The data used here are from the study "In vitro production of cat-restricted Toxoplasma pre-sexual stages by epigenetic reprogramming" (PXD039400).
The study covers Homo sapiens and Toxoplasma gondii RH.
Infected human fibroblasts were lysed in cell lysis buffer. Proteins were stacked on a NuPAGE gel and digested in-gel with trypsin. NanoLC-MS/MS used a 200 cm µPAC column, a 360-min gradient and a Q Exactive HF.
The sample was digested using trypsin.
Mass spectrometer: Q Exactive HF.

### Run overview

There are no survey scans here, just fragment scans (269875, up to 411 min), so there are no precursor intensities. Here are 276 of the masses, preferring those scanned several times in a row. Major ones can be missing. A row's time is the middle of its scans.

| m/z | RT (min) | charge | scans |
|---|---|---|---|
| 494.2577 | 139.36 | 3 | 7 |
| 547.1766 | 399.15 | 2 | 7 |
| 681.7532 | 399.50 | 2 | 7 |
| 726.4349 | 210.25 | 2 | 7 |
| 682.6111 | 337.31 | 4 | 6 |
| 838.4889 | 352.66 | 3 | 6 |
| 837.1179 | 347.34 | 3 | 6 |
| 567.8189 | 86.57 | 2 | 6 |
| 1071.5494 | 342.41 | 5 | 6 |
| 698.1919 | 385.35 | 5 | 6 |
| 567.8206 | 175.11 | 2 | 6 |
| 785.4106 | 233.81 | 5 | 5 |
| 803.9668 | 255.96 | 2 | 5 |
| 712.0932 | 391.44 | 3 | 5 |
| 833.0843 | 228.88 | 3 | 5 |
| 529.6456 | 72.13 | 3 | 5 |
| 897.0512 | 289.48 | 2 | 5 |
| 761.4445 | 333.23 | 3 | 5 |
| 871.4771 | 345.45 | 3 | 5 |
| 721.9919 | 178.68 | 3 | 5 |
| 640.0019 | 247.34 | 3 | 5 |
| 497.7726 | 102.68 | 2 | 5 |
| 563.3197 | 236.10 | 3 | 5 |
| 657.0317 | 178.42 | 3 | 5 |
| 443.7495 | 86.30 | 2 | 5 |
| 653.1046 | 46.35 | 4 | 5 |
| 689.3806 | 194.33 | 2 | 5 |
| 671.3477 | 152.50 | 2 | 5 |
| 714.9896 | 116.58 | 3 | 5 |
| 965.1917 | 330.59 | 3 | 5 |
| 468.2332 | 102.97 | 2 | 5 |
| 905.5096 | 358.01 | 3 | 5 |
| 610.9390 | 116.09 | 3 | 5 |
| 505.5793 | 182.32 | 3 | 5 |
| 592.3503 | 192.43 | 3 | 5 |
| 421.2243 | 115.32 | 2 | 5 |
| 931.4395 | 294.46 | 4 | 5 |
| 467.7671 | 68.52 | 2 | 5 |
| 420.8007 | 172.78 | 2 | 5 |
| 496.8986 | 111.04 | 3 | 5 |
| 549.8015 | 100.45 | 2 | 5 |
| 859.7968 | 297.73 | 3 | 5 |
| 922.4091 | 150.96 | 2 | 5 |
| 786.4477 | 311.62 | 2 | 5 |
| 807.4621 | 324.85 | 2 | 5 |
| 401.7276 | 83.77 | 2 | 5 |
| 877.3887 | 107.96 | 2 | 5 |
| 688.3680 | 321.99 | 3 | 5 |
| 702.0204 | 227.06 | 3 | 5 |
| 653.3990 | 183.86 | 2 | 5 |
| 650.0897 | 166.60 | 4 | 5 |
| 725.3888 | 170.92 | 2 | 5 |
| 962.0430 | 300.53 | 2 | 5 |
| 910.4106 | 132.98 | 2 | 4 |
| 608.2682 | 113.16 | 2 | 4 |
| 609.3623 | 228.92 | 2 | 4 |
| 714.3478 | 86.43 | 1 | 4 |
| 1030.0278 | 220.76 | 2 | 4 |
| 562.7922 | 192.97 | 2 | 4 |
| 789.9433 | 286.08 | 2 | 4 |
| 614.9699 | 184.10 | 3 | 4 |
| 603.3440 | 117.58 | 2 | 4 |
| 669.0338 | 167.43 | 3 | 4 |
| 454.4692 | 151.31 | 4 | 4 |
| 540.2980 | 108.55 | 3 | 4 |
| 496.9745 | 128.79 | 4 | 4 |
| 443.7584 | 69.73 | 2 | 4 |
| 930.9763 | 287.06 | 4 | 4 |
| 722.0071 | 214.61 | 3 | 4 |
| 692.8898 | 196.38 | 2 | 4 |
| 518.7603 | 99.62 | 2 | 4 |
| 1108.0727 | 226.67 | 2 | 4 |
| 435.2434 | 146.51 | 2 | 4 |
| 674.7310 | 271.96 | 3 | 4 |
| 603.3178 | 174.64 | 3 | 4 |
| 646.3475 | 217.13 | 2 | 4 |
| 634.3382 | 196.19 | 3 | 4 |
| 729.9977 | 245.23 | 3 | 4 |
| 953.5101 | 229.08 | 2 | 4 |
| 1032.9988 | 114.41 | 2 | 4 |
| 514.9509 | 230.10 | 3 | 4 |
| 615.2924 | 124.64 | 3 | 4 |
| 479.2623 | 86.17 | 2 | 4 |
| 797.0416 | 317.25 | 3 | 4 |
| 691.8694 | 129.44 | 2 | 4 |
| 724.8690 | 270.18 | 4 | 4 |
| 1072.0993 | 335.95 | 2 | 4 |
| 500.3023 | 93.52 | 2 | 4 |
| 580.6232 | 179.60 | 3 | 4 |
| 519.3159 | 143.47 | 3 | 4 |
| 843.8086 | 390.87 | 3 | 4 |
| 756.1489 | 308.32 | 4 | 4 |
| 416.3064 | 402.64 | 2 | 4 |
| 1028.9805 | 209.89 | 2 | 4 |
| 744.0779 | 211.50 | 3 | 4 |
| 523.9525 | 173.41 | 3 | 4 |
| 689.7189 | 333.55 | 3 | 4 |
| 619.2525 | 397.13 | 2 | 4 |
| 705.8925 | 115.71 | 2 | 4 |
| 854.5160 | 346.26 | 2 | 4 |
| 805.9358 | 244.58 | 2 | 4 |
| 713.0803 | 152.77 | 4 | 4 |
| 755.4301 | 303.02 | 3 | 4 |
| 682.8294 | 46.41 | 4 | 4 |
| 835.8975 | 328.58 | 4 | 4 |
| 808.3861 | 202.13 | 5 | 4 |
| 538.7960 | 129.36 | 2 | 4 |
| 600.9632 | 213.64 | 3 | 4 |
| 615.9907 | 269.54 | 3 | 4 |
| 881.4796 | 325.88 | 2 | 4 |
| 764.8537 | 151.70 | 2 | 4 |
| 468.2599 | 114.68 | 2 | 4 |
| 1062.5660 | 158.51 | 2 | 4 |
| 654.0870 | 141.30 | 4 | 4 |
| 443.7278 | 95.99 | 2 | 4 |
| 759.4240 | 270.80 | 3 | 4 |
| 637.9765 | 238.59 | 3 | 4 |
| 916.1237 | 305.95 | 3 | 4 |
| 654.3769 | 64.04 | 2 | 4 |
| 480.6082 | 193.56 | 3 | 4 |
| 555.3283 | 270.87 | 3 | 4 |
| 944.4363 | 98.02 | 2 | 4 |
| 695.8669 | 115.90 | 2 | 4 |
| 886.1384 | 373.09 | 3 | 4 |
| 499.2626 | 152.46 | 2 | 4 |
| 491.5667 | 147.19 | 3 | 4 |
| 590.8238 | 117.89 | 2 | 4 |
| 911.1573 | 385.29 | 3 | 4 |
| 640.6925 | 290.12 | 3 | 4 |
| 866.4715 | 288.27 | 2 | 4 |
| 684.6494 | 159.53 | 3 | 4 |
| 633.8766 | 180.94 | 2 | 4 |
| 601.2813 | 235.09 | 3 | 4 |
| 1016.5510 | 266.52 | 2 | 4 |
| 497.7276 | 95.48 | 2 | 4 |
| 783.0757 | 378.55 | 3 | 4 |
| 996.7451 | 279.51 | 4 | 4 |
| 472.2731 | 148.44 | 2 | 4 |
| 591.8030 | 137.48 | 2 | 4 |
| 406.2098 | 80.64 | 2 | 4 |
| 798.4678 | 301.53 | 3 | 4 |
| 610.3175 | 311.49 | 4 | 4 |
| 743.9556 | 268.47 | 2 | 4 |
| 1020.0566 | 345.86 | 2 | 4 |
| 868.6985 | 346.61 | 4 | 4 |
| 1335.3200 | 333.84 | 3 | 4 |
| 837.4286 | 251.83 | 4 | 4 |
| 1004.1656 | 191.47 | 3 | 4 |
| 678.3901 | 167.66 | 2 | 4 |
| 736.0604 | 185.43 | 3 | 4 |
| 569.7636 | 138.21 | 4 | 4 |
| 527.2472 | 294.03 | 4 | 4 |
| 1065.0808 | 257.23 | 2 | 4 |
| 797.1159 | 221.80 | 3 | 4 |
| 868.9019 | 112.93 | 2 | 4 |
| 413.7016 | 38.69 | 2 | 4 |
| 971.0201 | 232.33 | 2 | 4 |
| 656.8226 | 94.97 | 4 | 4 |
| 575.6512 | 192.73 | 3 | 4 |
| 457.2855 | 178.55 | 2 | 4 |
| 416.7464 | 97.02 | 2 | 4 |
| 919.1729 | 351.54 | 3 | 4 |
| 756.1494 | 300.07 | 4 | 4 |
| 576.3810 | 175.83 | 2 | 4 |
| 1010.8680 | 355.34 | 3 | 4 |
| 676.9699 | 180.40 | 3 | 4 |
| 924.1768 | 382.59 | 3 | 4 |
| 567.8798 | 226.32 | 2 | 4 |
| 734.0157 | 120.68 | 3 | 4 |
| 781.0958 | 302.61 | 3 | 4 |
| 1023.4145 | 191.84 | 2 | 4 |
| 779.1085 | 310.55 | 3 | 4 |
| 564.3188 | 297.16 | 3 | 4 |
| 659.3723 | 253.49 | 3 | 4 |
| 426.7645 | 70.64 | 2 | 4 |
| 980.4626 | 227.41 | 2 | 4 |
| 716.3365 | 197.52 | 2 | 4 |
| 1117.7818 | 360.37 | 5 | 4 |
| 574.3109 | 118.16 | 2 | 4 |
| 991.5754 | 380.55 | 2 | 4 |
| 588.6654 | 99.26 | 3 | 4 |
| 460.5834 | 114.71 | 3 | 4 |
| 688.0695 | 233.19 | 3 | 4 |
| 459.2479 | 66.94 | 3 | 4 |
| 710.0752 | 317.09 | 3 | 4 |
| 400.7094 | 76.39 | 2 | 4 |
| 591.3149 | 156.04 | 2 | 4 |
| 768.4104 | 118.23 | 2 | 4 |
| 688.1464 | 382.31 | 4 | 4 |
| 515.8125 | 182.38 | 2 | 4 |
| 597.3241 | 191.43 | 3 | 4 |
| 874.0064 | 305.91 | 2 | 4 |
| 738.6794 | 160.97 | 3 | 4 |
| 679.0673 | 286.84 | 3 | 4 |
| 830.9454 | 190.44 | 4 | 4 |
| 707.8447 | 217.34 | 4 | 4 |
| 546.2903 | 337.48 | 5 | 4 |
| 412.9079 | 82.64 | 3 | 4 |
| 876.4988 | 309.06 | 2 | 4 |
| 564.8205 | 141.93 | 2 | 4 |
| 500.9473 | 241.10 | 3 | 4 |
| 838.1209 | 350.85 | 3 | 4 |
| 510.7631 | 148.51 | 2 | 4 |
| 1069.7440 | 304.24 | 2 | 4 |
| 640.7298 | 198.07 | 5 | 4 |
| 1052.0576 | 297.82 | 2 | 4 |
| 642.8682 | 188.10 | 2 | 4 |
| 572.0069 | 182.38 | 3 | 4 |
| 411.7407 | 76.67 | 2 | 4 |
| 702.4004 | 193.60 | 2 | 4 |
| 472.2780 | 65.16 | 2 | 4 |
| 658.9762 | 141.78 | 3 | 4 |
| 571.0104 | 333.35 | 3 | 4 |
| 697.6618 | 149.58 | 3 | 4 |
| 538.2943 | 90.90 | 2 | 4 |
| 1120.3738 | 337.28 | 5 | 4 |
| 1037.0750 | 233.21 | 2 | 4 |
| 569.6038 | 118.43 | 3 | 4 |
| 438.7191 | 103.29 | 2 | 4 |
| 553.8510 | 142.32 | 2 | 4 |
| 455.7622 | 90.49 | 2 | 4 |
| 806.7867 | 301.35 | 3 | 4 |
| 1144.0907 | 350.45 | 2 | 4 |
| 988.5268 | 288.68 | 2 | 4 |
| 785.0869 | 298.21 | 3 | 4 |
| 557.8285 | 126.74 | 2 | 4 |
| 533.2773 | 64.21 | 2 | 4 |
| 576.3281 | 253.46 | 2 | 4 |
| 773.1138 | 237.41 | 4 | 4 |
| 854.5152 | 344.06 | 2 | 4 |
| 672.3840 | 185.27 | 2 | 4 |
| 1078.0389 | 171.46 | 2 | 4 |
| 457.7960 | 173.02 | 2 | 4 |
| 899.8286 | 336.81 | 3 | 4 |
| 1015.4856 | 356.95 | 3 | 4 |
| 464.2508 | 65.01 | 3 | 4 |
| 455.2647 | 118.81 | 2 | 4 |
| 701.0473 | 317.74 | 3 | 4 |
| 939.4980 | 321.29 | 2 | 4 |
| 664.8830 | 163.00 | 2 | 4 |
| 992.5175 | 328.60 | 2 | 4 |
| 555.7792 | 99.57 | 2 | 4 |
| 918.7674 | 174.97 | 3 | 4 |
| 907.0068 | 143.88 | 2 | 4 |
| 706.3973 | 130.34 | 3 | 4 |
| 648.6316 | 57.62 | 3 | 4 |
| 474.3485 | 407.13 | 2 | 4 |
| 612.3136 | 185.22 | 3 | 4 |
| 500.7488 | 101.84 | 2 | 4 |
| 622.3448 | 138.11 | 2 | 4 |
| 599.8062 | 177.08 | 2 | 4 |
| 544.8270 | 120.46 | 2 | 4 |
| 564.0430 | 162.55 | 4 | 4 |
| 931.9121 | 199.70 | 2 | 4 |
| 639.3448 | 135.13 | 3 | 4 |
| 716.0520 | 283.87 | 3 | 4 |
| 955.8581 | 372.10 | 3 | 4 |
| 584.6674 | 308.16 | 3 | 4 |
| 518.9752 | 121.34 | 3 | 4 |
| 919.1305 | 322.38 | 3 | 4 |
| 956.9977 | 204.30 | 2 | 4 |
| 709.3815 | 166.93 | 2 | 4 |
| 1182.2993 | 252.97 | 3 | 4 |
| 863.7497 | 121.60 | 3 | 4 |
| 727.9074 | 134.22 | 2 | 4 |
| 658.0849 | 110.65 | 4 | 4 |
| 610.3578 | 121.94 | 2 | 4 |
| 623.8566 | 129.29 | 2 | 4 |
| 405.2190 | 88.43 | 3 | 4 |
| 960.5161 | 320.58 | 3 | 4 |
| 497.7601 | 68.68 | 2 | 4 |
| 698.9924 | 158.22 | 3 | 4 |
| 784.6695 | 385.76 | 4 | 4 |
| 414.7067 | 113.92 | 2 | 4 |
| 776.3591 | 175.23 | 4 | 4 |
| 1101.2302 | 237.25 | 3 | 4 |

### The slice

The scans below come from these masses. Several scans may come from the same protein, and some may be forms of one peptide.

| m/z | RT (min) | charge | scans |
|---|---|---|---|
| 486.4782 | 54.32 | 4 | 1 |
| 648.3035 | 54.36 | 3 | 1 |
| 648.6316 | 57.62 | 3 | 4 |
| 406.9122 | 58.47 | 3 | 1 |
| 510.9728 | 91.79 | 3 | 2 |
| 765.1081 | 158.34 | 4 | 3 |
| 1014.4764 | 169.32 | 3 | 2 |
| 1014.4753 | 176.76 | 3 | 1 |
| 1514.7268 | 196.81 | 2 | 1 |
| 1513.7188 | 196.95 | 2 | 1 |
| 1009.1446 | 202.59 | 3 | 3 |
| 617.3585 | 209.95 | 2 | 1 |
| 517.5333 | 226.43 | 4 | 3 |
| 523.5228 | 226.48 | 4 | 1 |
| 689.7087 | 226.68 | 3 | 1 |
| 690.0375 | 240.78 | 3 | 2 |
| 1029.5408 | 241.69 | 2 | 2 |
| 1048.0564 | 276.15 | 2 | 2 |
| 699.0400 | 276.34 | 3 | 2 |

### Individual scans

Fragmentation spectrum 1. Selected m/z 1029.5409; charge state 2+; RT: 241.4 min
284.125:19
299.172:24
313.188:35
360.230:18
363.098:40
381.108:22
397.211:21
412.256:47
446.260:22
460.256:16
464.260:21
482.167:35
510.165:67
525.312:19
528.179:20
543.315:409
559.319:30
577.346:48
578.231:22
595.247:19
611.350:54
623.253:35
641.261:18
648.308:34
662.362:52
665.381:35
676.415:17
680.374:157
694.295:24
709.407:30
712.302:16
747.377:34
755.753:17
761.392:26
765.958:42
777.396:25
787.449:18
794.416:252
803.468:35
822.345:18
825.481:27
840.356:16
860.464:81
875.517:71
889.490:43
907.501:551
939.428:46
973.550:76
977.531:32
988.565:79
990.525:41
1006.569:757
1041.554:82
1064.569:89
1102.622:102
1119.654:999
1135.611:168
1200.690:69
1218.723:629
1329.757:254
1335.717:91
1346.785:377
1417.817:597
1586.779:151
Fragment ions: 446.260 (y4) | 543.315 (y5) | 680.374 (y6) | 794.416 (y7) | 907.501 (y8) | 1006.569 (y9) | 1119.654 (y10) | 1218.723 (y11) | 1346.785 (y12) | 1417.817 (y13) | 709.407 (y13^2+) | 765.958 (y14^2+) | 381.108 (b4) | 528.179 (b5) | 641.261 (b6) | 712.302 (b7) | 840.356 (b8) | 939.428 (b9) | 662.362 (y6-18) | 777.396 (y7-17) | 889.490 (y8-18) | 988.565 (y9-18) | 1102.622 (y10-17) | 1329.757 (y12-17) | 665.381 (y12-17^2+) | 363.098 (b4-18) | 510.165 (b5-18) | 623.253 (b6-18) | 822.345 (b8-18) | 284.125 (internal-PGE) | 299.172 (internal-AQV) | 313.188 (internal-LAQ) | 397.211 (internal-PGEI) | 412.256 (internal-LAQV) | 460.256 (internal-FLAQ) | 464.260 (internal-VLNH)
Putative IDs:
1) GC(triox)ATFLAQVIVLNHPGEIK [highly likely, 85%]

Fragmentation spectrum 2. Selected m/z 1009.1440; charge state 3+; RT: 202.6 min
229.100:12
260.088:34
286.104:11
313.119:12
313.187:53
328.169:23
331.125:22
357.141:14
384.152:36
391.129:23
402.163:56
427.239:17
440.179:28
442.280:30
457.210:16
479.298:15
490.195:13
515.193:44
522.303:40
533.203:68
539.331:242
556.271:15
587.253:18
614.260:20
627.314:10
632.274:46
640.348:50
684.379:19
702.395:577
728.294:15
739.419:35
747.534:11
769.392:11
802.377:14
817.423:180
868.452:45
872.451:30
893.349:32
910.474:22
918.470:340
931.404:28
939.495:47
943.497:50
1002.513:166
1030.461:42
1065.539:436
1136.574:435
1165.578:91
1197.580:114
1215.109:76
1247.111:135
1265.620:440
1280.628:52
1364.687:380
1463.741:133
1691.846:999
Fragment ions: 442.280 (y4) | 539.331 (y5) | 702.395 (y6) | 817.423 (y7) | 918.470 (y8) | 1065.539 (y9) | 1136.574 (y10) | 1265.620 (y11) | 1364.687 (y12) | 1691.846 (y15) | 910.474 (y16^2+) | 1002.513 (y18^2+) | 1197.580 (y21^2+) | 1247.111 (y22^2+) | 260.088 (b3) | 331.125 (b4) | 402.163 (b5) | 533.203 (b6) | 632.274 (b7) | 893.349 (b9) | 522.303 (y5-17) | 1165.578 (y21-64^2+) | 1215.109 (y22-64^2+) | 384.152 (b5-18) | 515.193 (b6-18) | 614.260 (b7-18) | 229.100 (internal-PM) | 313.187 (internal-PSK) | 328.169 (internal-PMV) | 391.129 (internal-NM(ox)E) | 427.239 (internal-PMVV) | 490.195 (internal-VNM(ox)E) | 627.314 (internal-PMVVEA) | 640.348 (internal-PSKPMV)
Putative IDs:
1) SGDAAMVNM(ox)EPSKPMVVEAFTDYPPLGR [almost certain, 99%]

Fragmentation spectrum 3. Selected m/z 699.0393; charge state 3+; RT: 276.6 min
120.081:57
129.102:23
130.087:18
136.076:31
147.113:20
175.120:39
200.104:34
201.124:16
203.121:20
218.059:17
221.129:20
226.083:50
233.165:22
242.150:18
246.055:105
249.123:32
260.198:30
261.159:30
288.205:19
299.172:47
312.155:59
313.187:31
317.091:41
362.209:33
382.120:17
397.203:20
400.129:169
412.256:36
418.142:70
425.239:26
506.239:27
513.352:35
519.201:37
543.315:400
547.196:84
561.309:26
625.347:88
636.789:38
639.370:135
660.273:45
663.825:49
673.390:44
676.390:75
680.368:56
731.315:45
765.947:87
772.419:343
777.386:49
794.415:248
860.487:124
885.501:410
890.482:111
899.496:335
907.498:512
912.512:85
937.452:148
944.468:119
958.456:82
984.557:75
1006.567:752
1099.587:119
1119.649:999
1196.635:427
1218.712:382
Compared with scan 1, the neutral mass is about 37.03 Da heavier. The peaks in common include scan 1's y5, y6, y7, y8, y9, y10, y11 and y14^2+. Moved by the same mass: that scan's b4 to 418.142.
Fragment ions: 147.113 (y1) | 260.198 (y2) | 543.315 (y5) | 680.368 (y6) | 794.415 (y7) | 907.498 (y8) | 1006.567 (y9) | 1119.649 (y10) | 1218.712 (y11) | 765.947 (y14^2+) | 246.055 (b2) | 317.091 (b3) | 418.142 (b4) | 129.102 (y1-18) | 130.087 (y1-17) | 777.386 (y7-17) | 890.482 (y8-17) | 400.129 (b4-18) | 547.196 (b5-18) | 660.273 (b6-18) | 731.315 (b7-18) | 958.456 (b9-18) | 218.059 (a2) | 200.104 (internal-AQ) | 221.129 (internal-TF-28) | 233.165 (internal-FL-28) | 249.123 (internal-TF) | 261.159 (internal-FL) | 299.172 (internal-AQV) | 313.187 (internal-LAQ) | 362.209 (internal-TFL) | 412.256 (internal-LAQV) | 120.081 (F immonium)
Putative IDs:
1) (fo)-GC(cam)ATFLAQVIVLNHPGEIK [more likely than not, 80%]

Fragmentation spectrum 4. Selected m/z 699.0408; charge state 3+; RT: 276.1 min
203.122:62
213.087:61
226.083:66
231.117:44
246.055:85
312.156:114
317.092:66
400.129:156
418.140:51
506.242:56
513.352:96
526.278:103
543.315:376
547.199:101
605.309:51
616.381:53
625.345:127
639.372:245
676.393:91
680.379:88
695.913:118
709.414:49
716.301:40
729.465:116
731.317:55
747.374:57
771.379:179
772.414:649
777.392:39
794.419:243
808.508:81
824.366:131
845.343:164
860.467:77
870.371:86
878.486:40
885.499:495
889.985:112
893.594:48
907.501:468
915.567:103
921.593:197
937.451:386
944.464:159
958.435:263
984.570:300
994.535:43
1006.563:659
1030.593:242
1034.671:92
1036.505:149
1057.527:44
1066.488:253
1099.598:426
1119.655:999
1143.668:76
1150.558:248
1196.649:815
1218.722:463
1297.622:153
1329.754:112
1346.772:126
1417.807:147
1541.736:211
Relative to scan 1, the neutral mass is about 37.03 Da heavier. Recurring here: scan 1's y7, y8, y9, y10, y11, y12, y13 and y13^2+. Moved by the same mass: scan 1's b4 to 418.140.
Fragment ions: 543.315 (y5) | 680.379 (y6) | 794.419 (y7) | 907.501 (y8) | 1006.563 (y9) | 1119.655 (y10) | 1218.722 (y11) | 1346.772 (y12) | 1417.807 (y13) | 709.414 (y13^2+) | 246.055 (b2) | 317.092 (b3) | 418.140 (b4) | 777.392 (y7-17) | 1329.754 (y12-17) | 400.129 (b4-18) | 547.199 (b5-18) | 731.317 (b7-18)
Putative IDs:
1) (fo)-GC(cam)ATFLAQVIVLNHPGEIK [more likely than not, 80%]

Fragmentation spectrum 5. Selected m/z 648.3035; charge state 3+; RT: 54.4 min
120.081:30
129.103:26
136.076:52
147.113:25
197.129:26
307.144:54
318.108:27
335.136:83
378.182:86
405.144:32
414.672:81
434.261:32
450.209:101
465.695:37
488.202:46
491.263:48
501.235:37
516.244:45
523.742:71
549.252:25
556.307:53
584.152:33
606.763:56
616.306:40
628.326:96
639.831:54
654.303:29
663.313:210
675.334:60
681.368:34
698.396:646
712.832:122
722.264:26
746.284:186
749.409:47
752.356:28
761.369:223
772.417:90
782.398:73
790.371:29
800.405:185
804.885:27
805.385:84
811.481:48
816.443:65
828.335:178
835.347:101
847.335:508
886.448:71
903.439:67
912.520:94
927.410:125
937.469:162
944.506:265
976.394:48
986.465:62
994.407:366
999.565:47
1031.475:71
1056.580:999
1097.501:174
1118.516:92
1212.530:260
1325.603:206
Fragment ions: 147.113 (y1) | 307.144 (y2) | 378.182 (y3) | 491.263 (y4) | 628.326 (y5) | 800.405 (y7) | 937.469 (y8) | 1097.501 (y9) | 549.252 (y9^2+) | 1212.530 (y10) | 606.763 (y10^2+) | 1325.603 (y11) | 663.313 (y11^2+) | 712.832 (y12^2+) | 761.369 (y13^2+) | 804.885 (y14^2+) | 335.136 (b3) | 129.103 (y1-18) | 782.398 (y7-18) | 654.303 (y11-18^2+) | 752.356 (y13-18^2+) | 318.108 (b3-17) | 405.144 (b4-17) | 136.076 (Y immonium)
Putative IDs:
1) NGYSPVIDC(cam)HTAHIAC(cam)K [almost certain, 99%]

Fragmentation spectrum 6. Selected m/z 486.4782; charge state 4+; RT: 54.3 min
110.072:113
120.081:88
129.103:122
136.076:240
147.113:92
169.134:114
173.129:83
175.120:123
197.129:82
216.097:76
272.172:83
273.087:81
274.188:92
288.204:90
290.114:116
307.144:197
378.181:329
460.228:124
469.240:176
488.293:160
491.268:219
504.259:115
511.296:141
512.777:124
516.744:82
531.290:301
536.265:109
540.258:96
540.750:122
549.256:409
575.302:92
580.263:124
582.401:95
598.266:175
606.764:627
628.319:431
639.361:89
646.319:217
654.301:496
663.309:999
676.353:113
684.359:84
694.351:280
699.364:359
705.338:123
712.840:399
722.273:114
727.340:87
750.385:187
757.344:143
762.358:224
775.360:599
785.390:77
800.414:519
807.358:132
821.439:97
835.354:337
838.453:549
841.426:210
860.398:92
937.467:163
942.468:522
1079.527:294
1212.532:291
The same neutral mass as scan 5, at another charge and at about the same time. The peaks in common include scan 5's y5, y7, y8, y9^2+, y10, y10^2+, y11^2+ and y12^2+.
Fragment ions: 147.113 (y1) | 307.144 (y2) | 378.181 (y3) | 491.268 (y4) | 628.319 (y5) | 699.364 (y6) | 800.414 (y7) | 937.467 (y8) | 469.240 (y8^2+) | 549.256 (y9^2+) | 1212.532 (y10) | 606.764 (y10^2+) | 663.309 (y11^2+) | 712.840 (y12^2+) | 129.103 (y1-18) | 290.114 (y2-17) | 460.228 (y8-18^2+) | 540.258 (y9-18^2+) | 540.750 (y9-17^2+) | 654.301 (y11-18^2+) | 169.134 (internal-PV-28) | 197.129 (internal-PV) | 110.072 (H immonium) | 136.076 (Y immonium)
Putative IDs:
1) NGYSPVIDC(cam)HTAHIAC(cam)K [almost certain, 99%]

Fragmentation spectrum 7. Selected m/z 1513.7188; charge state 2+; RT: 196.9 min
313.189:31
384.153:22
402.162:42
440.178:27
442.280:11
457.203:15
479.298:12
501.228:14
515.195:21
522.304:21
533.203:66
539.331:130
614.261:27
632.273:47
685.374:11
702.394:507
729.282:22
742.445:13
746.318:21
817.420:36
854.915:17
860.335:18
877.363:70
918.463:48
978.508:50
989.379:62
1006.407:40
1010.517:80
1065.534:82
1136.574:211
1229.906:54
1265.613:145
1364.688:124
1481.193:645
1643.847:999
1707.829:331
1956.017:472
Fragment ions: 442.280 (y4) | 539.331 (y5) | 702.394 (y6) | 817.420 (y7) | 918.463 (y8) | 1065.534 (y9) | 1136.574 (y10) | 1265.613 (y11) | 1364.688 (y12) | 1707.829 (y15) | 1010.517 (y18^2+) | 402.162 (b5) | 533.203 (b6) | 632.273 (b7) | 746.318 (b8) | 877.363 (b9) | 1006.407 (b10) | 522.304 (y5-17) | 685.374 (y6-17) | 1643.847 (y15-64) | 1956.017 (y18-64) | 384.153 (b5-18) | 515.195 (b6-18) | 614.261 (b7-18) | 729.282 (b8-17) | 860.335 (b9-17) | 989.379 (b10-17) | 313.189 (internal-PSK)
Putative IDs:
1) SGDAAMVNMEPSKPM(ox)VVEAFTDYPPLGR with an M+1 precursor [almost certain, 98%]

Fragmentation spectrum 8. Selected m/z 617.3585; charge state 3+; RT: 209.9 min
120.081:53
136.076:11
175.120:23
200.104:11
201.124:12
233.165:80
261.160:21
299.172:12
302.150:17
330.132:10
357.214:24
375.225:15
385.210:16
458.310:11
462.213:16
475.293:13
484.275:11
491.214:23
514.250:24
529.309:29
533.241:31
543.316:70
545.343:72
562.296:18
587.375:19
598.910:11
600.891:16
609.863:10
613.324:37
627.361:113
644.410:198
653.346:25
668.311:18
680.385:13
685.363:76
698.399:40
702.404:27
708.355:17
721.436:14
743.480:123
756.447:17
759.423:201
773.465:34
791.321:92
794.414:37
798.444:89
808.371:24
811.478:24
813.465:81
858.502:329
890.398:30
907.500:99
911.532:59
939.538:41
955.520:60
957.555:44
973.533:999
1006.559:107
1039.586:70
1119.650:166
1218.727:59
Relative to scan 1, this peptide measures about 208.01 Da lighter. Recurring here: scan 1's y5, y6, y7, y8, y9, y10 and y11.
Fragment ions: 543.316 (y5) | 680.385 (y6) | 794.414 (y7) | 907.500 (y8) | 1006.559 (y9) | 1119.650 (y10) | 1218.727 (y11) | 609.863 (y11^2+) | 302.150 (b3-18) | 120.081 (F immonium)
Putative IDs:
1) ATFLAQVIVLNHPGEIK [highly likely, 90%]

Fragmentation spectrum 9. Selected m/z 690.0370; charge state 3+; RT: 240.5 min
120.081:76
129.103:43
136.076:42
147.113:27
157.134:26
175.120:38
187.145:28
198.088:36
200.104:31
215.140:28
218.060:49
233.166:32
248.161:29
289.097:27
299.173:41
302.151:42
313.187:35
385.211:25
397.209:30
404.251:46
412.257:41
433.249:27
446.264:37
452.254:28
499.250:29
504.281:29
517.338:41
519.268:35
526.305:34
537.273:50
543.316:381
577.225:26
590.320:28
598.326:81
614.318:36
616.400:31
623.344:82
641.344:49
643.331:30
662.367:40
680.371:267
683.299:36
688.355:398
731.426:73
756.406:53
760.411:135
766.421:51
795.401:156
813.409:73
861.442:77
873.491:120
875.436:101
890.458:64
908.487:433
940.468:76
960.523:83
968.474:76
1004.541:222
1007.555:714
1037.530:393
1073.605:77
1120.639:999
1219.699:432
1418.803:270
Compared with scan 1, this peptide measures about 10.02 Da heavier. Recurring here: that scan's y4, y5 and y6.
Fragment ions: 147.113 (y1) | 446.264 (y4) | 543.316 (y5) | 680.371 (y6) | 795.401 (y7) | 908.487 (y8) | 1007.555 (y9) | 504.281 (y9^2+) | 1120.639 (y10) | 1219.699 (y11) | 1418.803 (y13) | 218.060 (b2) | 289.097 (b3) | 129.103 (y1-18) | 662.367 (y6-18) | 200.104 (internal-AQ) | 299.173 (internal-AQV) | 313.187 (internal-LAQ) | 397.209 (internal-PGEI) | 412.257 (internal-LAQV) | 120.081 (F immonium)
Putative IDs:
1) GC(cam)ATFLAQVIVLN(deam)HPGEIK [almost certain, 99%]

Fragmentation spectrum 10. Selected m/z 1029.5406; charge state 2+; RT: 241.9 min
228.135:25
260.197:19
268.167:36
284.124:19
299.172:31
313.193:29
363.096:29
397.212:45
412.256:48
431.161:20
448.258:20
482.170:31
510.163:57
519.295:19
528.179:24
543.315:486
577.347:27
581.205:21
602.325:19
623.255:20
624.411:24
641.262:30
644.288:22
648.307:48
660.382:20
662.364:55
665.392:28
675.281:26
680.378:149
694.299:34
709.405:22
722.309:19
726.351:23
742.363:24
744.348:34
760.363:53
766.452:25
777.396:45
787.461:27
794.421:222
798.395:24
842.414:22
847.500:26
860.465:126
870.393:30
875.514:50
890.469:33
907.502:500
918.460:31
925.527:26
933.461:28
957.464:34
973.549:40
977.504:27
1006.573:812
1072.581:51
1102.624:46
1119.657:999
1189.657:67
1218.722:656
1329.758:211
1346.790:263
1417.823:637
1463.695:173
Same precursor as scan 1. Recurring here: that scan's y6, y7, y8, y9, y10, y11, y12 and y13.
Fragment ions: 260.197 (y2) | 543.315 (y5) | 680.378 (y6) | 794.421 (y7) | 907.502 (y8) | 1006.573 (y9) | 1119.657 (y10) | 1218.722 (y11) | 1346.790 (y12) | 1417.823 (y13) | 925.527 (y17^2+) | 528.179 (b5) | 641.262 (b6) | 662.364 (y6-18) | 777.396 (y7-17) | 890.469 (y8-17) | 1102.624 (y10-17) | 1329.758 (y12-17) | 363.096 (b4-18) | 510.163 (b5-18) | 623.255 (b6-18) | 798.395 (b15-17^2+) | 228.135 (internal-QV) | 284.124 (internal-PGE) | 299.172 (internal-AQV) | 397.212 (internal-PGEI) | 412.256 (internal-LAQV)
Putative IDs:
1) GC(triox)ATFLAQVIVLNHPGEIK [highly likely, 85%]

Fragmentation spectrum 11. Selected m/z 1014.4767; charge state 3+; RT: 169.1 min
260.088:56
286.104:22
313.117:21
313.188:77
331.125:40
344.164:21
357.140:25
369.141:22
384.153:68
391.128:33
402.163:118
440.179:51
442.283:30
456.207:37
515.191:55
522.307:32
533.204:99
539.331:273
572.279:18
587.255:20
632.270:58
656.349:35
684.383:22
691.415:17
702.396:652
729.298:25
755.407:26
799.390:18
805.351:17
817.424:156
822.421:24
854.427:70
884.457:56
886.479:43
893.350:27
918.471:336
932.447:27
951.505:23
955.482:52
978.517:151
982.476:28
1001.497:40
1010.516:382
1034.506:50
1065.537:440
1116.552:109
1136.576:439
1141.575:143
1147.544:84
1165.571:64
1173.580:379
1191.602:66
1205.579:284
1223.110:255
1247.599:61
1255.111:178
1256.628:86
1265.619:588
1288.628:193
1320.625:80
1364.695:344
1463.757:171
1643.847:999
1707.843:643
Against scan 2, the neutral mass is about 16.00 Da heavier. Recurring here: that scan's y5, y6, y7, y8, y9, y10, y11 and y12. Shifted by that mass, divided by the ion's charge: that scan's y15 to 1707.843, y18^2+ to 1010.516, y21^2+ to 1205.579, y22^2+ to 1255.111.
Fragment ions: 442.283 (y4) | 539.331 (y5) | 702.396 (y6) | 817.424 (y7) | 918.471 (y8) | 1065.537 (y9) | 1136.576 (y10) | 1265.619 (y11) | 1364.695 (y12) | 1463.757 (y13) | 1707.843 (y15) | 854.427 (y15^2+) | 1010.516 (y18^2+) | 1205.579 (y21^2+) | 1255.111 (y22^2+) | 1320.625 (y23^2+) | 260.088 (b3) | 331.125 (b4) | 402.163 (b5) | 533.204 (b6) | 632.270 (b7) | 893.350 (b9) | 522.307 (y5-17) | 1247.599 (y11-18) | 1643.847 (y15-64) | 978.517 (y18-64^2+) | 1173.580 (y21-64^2+) | 1223.110 (y22-64^2+) | 1288.628 (y23-64^2+) | 313.117 (b4-18) | 384.153 (b5-18) | 515.191 (b6-18) | 313.188 (internal-PSK) | 344.164 (internal-PM(ox)V) | 391.128 (internal-NM(ox)E) | 572.279 (internal-PM(ox)VVE) | 656.349 (internal-PSKPM(ox)V)
Putative IDs:
1) SGDAAMVNM(ox)EPSKPM(ox)VVEAFTDYPPLGR [almost certain, 99%]

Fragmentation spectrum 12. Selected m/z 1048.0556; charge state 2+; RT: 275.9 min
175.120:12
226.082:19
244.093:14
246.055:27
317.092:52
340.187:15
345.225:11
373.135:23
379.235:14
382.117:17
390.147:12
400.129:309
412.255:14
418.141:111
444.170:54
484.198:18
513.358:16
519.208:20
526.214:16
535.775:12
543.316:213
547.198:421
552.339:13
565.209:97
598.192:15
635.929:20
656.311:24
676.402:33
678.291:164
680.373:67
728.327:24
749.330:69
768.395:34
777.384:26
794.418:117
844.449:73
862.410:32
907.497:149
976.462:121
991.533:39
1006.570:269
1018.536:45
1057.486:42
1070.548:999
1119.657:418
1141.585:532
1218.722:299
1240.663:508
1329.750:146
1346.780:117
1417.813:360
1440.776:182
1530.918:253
Against scan 1, the neutral mass is about 37.03 Da heavier. Recurring here: that scan's y6, y7, y8, y9, y10, y11, y12 and y13. Moved by the same mass: that scan's b4 to 418.141, b5 to 565.209, b6 to 678.291, b7 to 749.330, b9 to 976.462.
Fragment ions: 543.316 (y5) | 680.373 (y6) | 794.418 (y7) | 907.497 (y8) | 1006.570 (y9) | 1119.657 (y10) | 1218.722 (y11) | 1346.780 (y12) | 1417.813 (y13) | 1530.918 (y14) | 246.055 (b2) | 317.092 (b3) | 418.141 (b4) | 565.209 (b5) | 678.291 (b6) | 749.330 (b7) | 976.462 (b9) | 777.384 (y7-17) | 1329.750 (y12-17) | 400.129 (b4-18) | 547.198 (b5-18) | 768.395 (b14-17^2+) | 390.147 (a4) | 412.255 (internal-LAQV)
Putative IDs:
1) (fo)-GC(cam)ATFLAQVIVLNHPGEIK [highly likely, 90%]

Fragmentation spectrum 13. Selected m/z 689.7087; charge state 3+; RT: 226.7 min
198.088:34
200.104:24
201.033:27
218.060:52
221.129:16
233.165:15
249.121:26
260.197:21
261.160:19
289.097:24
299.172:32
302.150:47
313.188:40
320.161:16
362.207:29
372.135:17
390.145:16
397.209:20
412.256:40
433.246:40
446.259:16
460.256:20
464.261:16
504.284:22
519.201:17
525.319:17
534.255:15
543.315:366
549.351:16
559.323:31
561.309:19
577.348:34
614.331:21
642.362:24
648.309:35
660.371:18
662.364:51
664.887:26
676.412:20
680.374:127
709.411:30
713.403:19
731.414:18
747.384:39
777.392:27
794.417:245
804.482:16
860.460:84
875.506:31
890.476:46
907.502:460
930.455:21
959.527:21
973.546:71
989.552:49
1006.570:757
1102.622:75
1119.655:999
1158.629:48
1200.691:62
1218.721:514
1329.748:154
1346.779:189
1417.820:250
Relative to scan 9, this peptide measures about 0.98 Da lighter. Shared peaks include that scan's b2, b3, y4, y5 and y6. Shifted by that mass: that scan's y7 to 794.417, y8 to 907.502, y9 to 1006.570, y10 to 1119.655, y11 to 1218.721.
Fragment ions: 260.197 (y2) | 446.259 (y4) | 543.315 (y5) | 680.374 (y6) | 794.417 (y7) | 907.502 (y8) | 1006.570 (y9) | 1119.655 (y10) | 1218.721 (y11) | 1346.779 (y12) | 1417.820 (y13) | 709.411 (y13^2+) | 218.060 (b2) | 289.097 (b3) | 390.145 (b4) | 662.364 (y6-18) | 777.392 (y7-17) | 890.476 (y8-17) | 989.552 (y9-17) | 1102.622 (y10-17) | 1329.748 (y12-17) | 664.887 (y12-18^2+) | 372.135 (b4-18) | 519.201 (b5-18) | 930.455 (b9-18) | 200.104 (internal-AQ) | 233.165 (internal-FL-28) | 261.160 (internal-FL) | 299.172 (internal-AQV) | 302.150 (internal-ATF-18) | 313.188 (internal-LAQ) | 320.161 (internal-ATF) | 362.207 (internal-TFL) | 397.209 (internal-PGEI) | 412.256 (internal-LAQV) | 433.246 (internal-ATFL) | 460.256 (internal-FLAQ) | 464.261 (internal-VLNH)
Putative IDs:
1) GC(cam)ATFLAQVIVLNHPGEIK [almost certain, 99%]

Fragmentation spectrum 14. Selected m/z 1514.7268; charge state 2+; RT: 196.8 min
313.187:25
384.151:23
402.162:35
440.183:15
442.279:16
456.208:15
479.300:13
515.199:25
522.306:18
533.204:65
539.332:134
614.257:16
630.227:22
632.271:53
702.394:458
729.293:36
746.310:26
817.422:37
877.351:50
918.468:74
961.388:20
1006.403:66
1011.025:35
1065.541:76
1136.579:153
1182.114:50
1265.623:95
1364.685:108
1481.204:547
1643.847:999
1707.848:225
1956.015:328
Fragment ions: 442.279 (y4) | 539.332 (y5) | 702.394 (y6) | 817.422 (y7) | 918.468 (y8) | 1065.541 (y9) | 1136.579 (y10) | 1265.623 (y11) | 1364.685 (y12) | 1707.848 (y15) | 402.162 (b5) | 533.204 (b6) | 632.271 (b7) | 746.310 (b8) | 877.351 (b9) | 1006.403 (b10) | 522.306 (y5-17) | 1643.847 (y15-64) | 1956.015 (y18-64) | 384.151 (b5-18) | 515.199 (b6-18) | 614.257 (b7-18) | 729.293 (b8-17) | 1481.204 (precursor-64^2+) | 313.187 (internal-PSK)
Putative IDs:
1) SGDAAMVNMEPSKPM(ox)VVEAFTDYPPLGR with an M+3 precursor [almost certain, 98%]

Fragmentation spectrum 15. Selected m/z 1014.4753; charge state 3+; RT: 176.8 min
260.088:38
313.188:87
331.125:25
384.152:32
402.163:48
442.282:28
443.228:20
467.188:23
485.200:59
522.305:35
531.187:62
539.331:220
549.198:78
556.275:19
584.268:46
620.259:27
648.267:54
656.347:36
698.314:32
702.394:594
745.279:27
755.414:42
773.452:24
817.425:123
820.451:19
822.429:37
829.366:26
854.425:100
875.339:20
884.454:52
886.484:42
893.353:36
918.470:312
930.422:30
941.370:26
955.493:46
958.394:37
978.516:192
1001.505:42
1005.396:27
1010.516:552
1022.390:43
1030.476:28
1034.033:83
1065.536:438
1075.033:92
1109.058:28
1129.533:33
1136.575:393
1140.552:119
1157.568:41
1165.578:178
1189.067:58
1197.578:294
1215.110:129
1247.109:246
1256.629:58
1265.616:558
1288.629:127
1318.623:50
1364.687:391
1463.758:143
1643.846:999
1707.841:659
Same precursor as scan 11, but 8 min later. A modification may sit on another residue here, which would move the fragments between the two sites. Recurring here: scan 11's y9, y10, y11, y12, y13, y15, y15^2+ and y18^2+.
Fragment ions: 442.282 (y4) | 539.331 (y5) | 702.394 (y6) | 817.425 (y7) | 918.470 (y8) | 1065.536 (y9) | 1136.575 (y10) | 1265.616 (y11) | 1364.687 (y12) | 1463.758 (y13) | 1707.841 (y15) | 854.425 (y15^2+) | 1010.516 (y18^2+) | 1075.033 (y19^2+) | 1140.552 (y20^2+) | 1197.578 (y21^2+) | 1247.109 (y22^2+) | 260.088 (b3) | 331.125 (b4) | 402.163 (b5) | 549.198 (b6) | 648.267 (b7) | 893.353 (b9) | 1022.390 (b10) | 522.305 (y5-17) | 1643.846 (y15-64) | 822.429 (y15-64^2+) | 978.516 (y18-64^2+) | 1001.505 (y18-18^2+) | 1165.578 (y21-64^2+) | 1189.067 (y21-17^2+) | 1215.110 (y22-64^2+) | 384.152 (b5-18) | 485.200 (b6-64) | 531.187 (b6-18) | 584.268 (b7-64) | 698.314 (b8-64) | 745.279 (b8-17) | 875.339 (b9-18) | 958.394 (b10-64) | 313.188 (internal-PSK) | 656.347 (internal-PSKPM(ox)V)
Putative IDs:
1) SGDAAM(ox)VNMEPSKPM(ox)VVEAFTDYPPLGR [almost certain, 99%]

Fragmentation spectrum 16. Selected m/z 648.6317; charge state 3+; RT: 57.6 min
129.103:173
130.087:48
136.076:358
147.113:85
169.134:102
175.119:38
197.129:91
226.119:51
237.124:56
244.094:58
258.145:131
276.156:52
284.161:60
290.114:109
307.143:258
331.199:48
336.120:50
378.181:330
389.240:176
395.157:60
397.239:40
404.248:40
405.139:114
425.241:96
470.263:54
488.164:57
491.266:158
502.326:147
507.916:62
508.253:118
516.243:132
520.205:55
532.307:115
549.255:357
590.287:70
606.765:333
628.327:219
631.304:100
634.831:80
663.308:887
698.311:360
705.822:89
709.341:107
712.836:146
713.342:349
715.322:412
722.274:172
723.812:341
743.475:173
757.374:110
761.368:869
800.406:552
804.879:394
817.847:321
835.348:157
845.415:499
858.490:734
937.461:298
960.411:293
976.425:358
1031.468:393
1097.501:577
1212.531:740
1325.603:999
Relative to scan 5, the neutral mass is about 0.98 Da heavier. Recurring here: scan 5's y9^2+, y10, y10^2+, y11, y11^2+, y12^2+, y13^2+ and y14^2+. Shifted by that mass: scan 5's b3 to 336.120.
Fragment ions: 147.113 (y1) | 307.143 (y2) | 378.181 (y3) | 491.266 (y4) | 628.327 (y5) | 800.406 (y7) | 937.461 (y8) | 1097.501 (y9) | 549.255 (y9^2+) | 1212.531 (y10) | 606.765 (y10^2+) | 1325.603 (y11) | 663.308 (y11^2+) | 712.836 (y12^2+) | 761.368 (y13^2+) | 804.879 (y14^2+) | 336.120 (b3) | 520.205 (b5) | 129.103 (y1-18) | 130.087 (y1-17) | 290.114 (y2-17) | 405.139 (b4-18) | 715.322 (b7-17) | 169.134 (internal-PV-28) | 197.129 (internal-PV) | 284.161 (internal-SPV) | 425.241 (internal-PVID) | 136.076 (Y immonium)
Putative IDs:
1) N(deam)GYSPVIDC(cam)HTAHIAC(cam)K [highly likely, 95%]

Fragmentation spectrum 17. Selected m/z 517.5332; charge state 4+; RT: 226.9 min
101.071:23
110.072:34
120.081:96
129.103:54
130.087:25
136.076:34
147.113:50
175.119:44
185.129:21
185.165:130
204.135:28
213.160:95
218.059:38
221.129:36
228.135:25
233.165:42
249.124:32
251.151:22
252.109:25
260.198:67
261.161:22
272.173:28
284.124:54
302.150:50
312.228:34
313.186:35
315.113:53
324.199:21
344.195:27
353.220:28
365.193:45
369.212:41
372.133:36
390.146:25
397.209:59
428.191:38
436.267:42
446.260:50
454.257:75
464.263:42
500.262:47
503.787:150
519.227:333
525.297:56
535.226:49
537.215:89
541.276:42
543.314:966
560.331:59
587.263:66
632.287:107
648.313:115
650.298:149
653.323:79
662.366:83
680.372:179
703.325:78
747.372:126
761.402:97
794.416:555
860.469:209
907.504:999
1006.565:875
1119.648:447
Same neutral mass as scan 13, in a different charge state and at about the same time. Recurring here: that scan's y2, y4, y5, y6, y7, y8, y9 and y10.
Fragment ions: 147.113 (y1) | 260.198 (y2) | 446.260 (y4) | 543.314 (y5) | 680.372 (y6) | 794.416 (y7) | 907.504 (y8) | 454.257 (y8^2+) | 1006.565 (y9) | 503.787 (y9^2+) | 1119.648 (y10) | 560.331 (y10^2+) | 218.059 (b2) | 390.146 (b4) | 537.215 (b5) | 650.298 (b6) | 129.103 (y1-18) | 130.087 (y1-17) | 525.297 (y5-18) | 662.366 (y6-18) | 372.133 (b4-18) | 632.287 (b6-18) | 703.325 (b7-18) | 185.129 (internal-LA) | 185.165 (internal-VI-28) | 213.160 (internal-VI) | 221.129 (internal-TF-28) | 228.135 (internal-QV) | 233.165 (internal-FL-28) | 249.124 (internal-TF) | 252.109 (internal-NH) | 261.161 (internal-FL) | 284.124 (internal-PGE) | 312.228 (internal-VIV) | 313.186 (internal-LAQ) | 365.193 (internal-LNH) | 397.209 (internal-PGEI) | 464.263 (internal-VLNH) | 101.071 (Q immonium) | 110.072 (H immonium) | 120.081 (F immonium)
Putative IDs:
1) GC(cam)ATFLAQVIVLNHPGEIK [almost certain, 99%]

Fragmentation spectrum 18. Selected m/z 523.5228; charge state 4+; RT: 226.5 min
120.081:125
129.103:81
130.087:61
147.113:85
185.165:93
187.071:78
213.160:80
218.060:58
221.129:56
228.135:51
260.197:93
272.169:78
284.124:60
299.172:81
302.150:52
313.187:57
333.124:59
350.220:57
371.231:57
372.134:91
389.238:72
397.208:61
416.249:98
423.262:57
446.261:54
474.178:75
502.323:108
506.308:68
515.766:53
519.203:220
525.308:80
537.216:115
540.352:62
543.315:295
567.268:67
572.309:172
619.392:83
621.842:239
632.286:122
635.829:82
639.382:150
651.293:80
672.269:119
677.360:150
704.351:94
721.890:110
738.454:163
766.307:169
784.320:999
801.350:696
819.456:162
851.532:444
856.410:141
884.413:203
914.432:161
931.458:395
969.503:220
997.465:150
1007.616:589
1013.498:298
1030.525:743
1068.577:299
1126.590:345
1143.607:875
Fragment ions: none
Putative IDs: unidentified

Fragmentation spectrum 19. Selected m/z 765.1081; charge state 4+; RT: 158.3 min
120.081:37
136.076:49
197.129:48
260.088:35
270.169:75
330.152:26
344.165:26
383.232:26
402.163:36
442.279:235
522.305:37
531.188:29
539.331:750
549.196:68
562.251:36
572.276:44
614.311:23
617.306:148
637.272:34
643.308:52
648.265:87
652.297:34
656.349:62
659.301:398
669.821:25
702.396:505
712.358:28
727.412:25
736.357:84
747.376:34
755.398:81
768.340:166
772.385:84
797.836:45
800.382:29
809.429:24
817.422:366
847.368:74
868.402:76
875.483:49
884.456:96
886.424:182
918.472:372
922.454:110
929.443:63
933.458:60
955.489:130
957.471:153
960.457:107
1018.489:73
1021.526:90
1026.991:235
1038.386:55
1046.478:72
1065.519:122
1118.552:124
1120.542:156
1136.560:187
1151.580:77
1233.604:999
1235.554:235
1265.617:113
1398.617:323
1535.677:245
Fragment ions: 442.279 (y4) | 539.331 (y5) | 270.169 (y5^2+) | 702.396 (y6) | 817.422 (y7) | 918.472 (y8) | 1265.617 (y11) | 260.088 (b3) | 402.163 (b5) | 1038.386 (b10) | 797.836 (b15^2+) | 847.368 (b16^2+) | 522.305 (y5-17) | 344.165 (internal-PM(ox)V) | 572.276 (internal-PM(ox)VVE) | 656.349 (internal-PSKPM(ox)V) | 120.081 (F immonium) | 136.076 (Y immonium)
Putative IDs:
1) SGDAAM(diox)VNMEPSKPM(ox)VVEAFTDYPPLGR [less likely, 20%]
2) SGDAAMVNM(diox)EPSKPM(ox)VVEAFTDYPPLGR [less likely, 15%]
The doubt is over which residue is modified.

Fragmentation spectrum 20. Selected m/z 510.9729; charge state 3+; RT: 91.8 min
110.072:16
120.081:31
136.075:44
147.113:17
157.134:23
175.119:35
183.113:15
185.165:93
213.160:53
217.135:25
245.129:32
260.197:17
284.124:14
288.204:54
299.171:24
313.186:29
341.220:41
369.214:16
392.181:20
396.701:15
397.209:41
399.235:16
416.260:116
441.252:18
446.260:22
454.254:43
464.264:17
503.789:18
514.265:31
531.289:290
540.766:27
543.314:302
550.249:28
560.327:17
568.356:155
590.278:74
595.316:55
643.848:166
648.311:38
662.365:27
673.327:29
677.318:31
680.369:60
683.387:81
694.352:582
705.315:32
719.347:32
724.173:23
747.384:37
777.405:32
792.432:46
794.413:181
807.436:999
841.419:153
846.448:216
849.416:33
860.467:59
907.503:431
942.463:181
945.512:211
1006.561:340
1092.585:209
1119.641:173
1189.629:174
Against scan 8, the neutral mass is about 319.16 Da lighter. Recurring here: scan 8's y5, y6, y7, y8, y9 and y10.
Fragment ions: 147.113 (y1) | 260.197 (y2) | 446.260 (y4) | 543.314 (y5) | 680.369 (y6) | 794.413 (y7) | 907.503 (y8) | 454.254 (y8^2+) | 1006.561 (y9) | 503.789 (y9^2+) | 1119.641 (y10) | 560.327 (y10^2+) | 313.186 (b3) | 662.365 (y6-18) | 157.134 (a2) | 284.124 (internal-PGE) | 299.171 (internal-AQV) | 341.220 (internal-QVI) | 397.209 (internal-PGEI) | 464.264 (internal-VLNH) | 110.072 (H immonium)
Putative IDs:
1) LAQVIVLNHPGEIK [almost certain, 99%]

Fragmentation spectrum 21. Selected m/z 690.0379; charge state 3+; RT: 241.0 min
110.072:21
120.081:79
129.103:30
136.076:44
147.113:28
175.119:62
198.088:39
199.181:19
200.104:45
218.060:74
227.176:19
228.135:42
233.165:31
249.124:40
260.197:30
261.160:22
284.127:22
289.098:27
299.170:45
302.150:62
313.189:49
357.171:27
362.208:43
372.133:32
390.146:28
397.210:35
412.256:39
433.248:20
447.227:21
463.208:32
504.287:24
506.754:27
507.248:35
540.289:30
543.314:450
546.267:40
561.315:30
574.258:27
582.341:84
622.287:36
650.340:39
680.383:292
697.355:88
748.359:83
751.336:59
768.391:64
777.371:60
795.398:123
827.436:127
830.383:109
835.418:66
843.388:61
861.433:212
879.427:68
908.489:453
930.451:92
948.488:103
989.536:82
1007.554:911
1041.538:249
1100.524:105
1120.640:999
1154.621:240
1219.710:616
The same precursor as scan 9 and at about the same time. The peaks in common include that scan's y5, y6, y7, y8, y9, y9^2+, y10 and y11.
Fragment ions: 147.113 (y1) | 260.197 (y2) | 543.314 (y5) | 680.383 (y6) | 795.398 (y7) | 908.489 (y8) | 1007.554 (y9) | 504.287 (y9^2+) | 1120.640 (y10) | 1219.710 (y11) | 218.060 (b2) | 289.098 (b3) | 390.146 (b4) | 129.103 (y1-18) | 989.536 (y9-18) | 372.133 (b4-18) | 930.451 (b9-18) | 200.104 (internal-AQ) | 228.135 (internal-QV) | 233.165 (internal-FL-28) | 249.124 (internal-TF) | 261.160 (internal-FL) | 284.127 (internal-PGE) | 299.170 (internal-AQV) | 313.189 (internal-LAQ) | 362.208 (internal-TFL) | 397.210 (internal-PGEI) | 412.256 (internal-LAQV) | 433.248 (internal-ATFL) | 110.072 (H immonium) | 120.081 (F immonium)
Putative IDs:
1) GC(cam)ATFLAQVIVLN(deam)HPGEIK [almost certain, 99%]

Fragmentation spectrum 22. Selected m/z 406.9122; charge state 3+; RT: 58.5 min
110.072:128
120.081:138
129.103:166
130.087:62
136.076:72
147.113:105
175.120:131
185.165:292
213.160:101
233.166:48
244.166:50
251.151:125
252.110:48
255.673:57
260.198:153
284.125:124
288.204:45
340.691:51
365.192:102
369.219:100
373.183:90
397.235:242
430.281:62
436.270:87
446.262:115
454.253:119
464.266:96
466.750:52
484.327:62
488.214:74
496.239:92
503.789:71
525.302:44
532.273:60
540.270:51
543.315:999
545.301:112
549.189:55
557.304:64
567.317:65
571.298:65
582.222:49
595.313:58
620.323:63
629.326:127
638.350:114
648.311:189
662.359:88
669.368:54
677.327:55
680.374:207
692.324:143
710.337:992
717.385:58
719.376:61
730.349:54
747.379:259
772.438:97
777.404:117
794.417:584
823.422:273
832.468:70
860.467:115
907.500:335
Compared with scan 20, the neutral mass is about 312.18 Da lighter. The peaks in common include that scan's y2, y4, y5, y6, y7, y8, y8^2+ and y9^2+.
Fragment ions: 147.113 (y1) | 260.198 (y2) | 446.262 (y4) | 543.315 (y5) | 680.374 (y6) | 340.691 (y6^2+) | 794.417 (y7) | 907.500 (y8) | 454.253 (y8^2+) | 503.789 (y9^2+) | 213.160 (b2) | 129.103 (y1-18) | 130.087 (y1-17) | 525.302 (y5-18) | 662.359 (y6-18) | 185.165 (a2) | 284.125 (internal-PGE) | 365.192 (internal-LNH) | 464.266 (internal-VLNH) | 110.072 (H immonium)
Putative IDs:
1) VIVLNHPGEIK [almost certain, 99%]

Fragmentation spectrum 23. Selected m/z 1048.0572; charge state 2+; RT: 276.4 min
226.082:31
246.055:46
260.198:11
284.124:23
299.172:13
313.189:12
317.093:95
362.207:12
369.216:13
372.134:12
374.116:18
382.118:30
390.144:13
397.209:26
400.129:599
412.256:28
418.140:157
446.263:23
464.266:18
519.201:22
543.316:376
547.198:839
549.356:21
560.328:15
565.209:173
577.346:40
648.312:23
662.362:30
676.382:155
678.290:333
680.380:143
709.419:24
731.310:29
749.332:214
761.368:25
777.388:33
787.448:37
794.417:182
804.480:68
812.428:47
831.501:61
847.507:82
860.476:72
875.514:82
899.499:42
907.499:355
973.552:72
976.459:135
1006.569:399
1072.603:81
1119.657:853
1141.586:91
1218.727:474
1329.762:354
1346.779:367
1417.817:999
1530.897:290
The same precursor as scan 12. Recurring here: that scan's y7, y8, y9, y10, y11, y12, y13 and y14.
Fragment ions: 260.198 (y2) | 446.263 (y4) | 543.316 (y5) | 680.380 (y6) | 794.417 (y7) | 907.499 (y8) | 1006.569 (y9) | 1119.657 (y10) | 560.328 (y10^2+) | 1218.727 (y11) | 1346.779 (y12) | 1417.817 (y13) | 709.419 (y13^2+) | 1530.897 (y14) | 246.055 (b2) | 317.093 (b3) | 418.140 (b4) | 565.209 (b5) | 678.290 (b6) | 749.332 (b7) | 976.459 (b9) | 662.362 (y6-18) | 777.388 (y7-17) | 1329.762 (y12-17) | 400.129 (b4-18) | 547.198 (b5-18) | 731.310 (b7-18) | 390.144 (a4) | 284.124 (internal-PGE) | 299.172 (internal-AQV) | 313.189 (internal-LAQ) | 362.207 (internal-TFL) | 397.209 (internal-PGEI) | 412.256 (internal-LAQV) | 464.266 (internal-VLNH)
Putative IDs:
1) (fo)-GC(cam)ATFLAQVIVLNHPGEIK [highly likely, 85%]

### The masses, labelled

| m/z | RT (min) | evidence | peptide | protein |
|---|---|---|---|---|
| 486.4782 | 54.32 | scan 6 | NGYSPVIDC(cam)HTAHIAC(cam)K | Elongation factor 1-alpha (A0A0F7US18) |
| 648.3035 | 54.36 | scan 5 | NGYSPVIDC(cam)HTAHIAC(cam)K | Elongation factor 1-alpha (A0A0F7US18) |
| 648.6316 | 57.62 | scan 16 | N(deam)GYSPVIDC(cam)HTAHIAC(cam)K | Elongation factor 1-alpha (A0A0F7US18) |
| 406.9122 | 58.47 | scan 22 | VIVLNHPGEIK | Elongation factor 1-alpha (A0A0F7US18) |
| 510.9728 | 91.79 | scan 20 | LAQVIVLNHPGEIK | Elongation factor 1-alpha (A0A0F7US18) |
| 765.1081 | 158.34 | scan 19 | SGDAAM(diox)VNMEPSKPM(ox)VVEAFTDYPPLGR (only a guess) | Elongation factor 1-alpha (A0A0F7US18), if the peptide is right |
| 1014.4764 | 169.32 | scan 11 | SGDAAMVNM(ox)EPSKPM(ox)VVEAFTDYPPLGR | Elongation factor 1-alpha (A0A0F7US18) |
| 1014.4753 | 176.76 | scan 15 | SGDAAM(ox)VNMEPSKPM(ox)VVEAFTDYPPLGR | Elongation factor 1-alpha (A0A0F7US18) |
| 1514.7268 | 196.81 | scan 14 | SGDAAMVNMEPSKPM(ox)VVEAFTDYPPLGR with an M+3 precursor | Elongation factor 1-alpha (A0A0F7US18) |
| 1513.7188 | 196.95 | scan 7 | SGDAAMVNMEPSKPM(ox)VVEAFTDYPPLGR with an M+1 precursor | Elongation factor 1-alpha (A0A0F7US18) |
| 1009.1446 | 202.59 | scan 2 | SGDAAMVNM(ox)EPSKPMVVEAFTDYPPLGR | Elongation factor 1-alpha (A0A0F7US18) |
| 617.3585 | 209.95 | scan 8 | ATFLAQVIVLNHPGEIK | Elongation factor 1-alpha (A0A0F7US18) |
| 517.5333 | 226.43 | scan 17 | GC(cam)ATFLAQVIVLNHPGEIK | Elongation factor 1-alpha (A0A0F7US18) |
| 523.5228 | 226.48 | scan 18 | unknown | - |
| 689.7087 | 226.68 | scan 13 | GC(cam)ATFLAQVIVLNHPGEIK | Elongation factor 1-alpha (A0A0F7US18) |
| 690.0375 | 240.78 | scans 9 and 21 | GC(cam)ATFLAQVIVLN(deam)HPGEIK | Elongation factor 1-alpha (A0A0F7US18) |
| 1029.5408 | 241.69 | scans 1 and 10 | GC(triox)ATFLAQVIVLNHPGEIK | Elongation factor 1-alpha (A0A0F7US18) |
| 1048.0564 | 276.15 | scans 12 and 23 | (fo)-GC(cam)ATFLAQVIVLNHPGEIK | Elongation factor 1-alpha (A0A0F7US18) |
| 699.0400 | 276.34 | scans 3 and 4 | (fo)-GC(cam)ATFLAQVIVLNHPGEIK (uncertain) | Elongation factor 1-alpha (A0A0F7US18), if the peptide is right |

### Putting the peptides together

- Scans 1, 2, 5, 6, 7, 8, 9, 10, 11, 12, 13, 14, 15, 16, 17, 20, 21, 22 and 23: 6 peptides of Elongation factor 1-alpha (BN1205_013060, A0A0F7US18, Toxoplasma gondii). These scans cover residues 322-357 and 382-409 of its 448 residues. Scans 3, 4 and 19 may belong here too.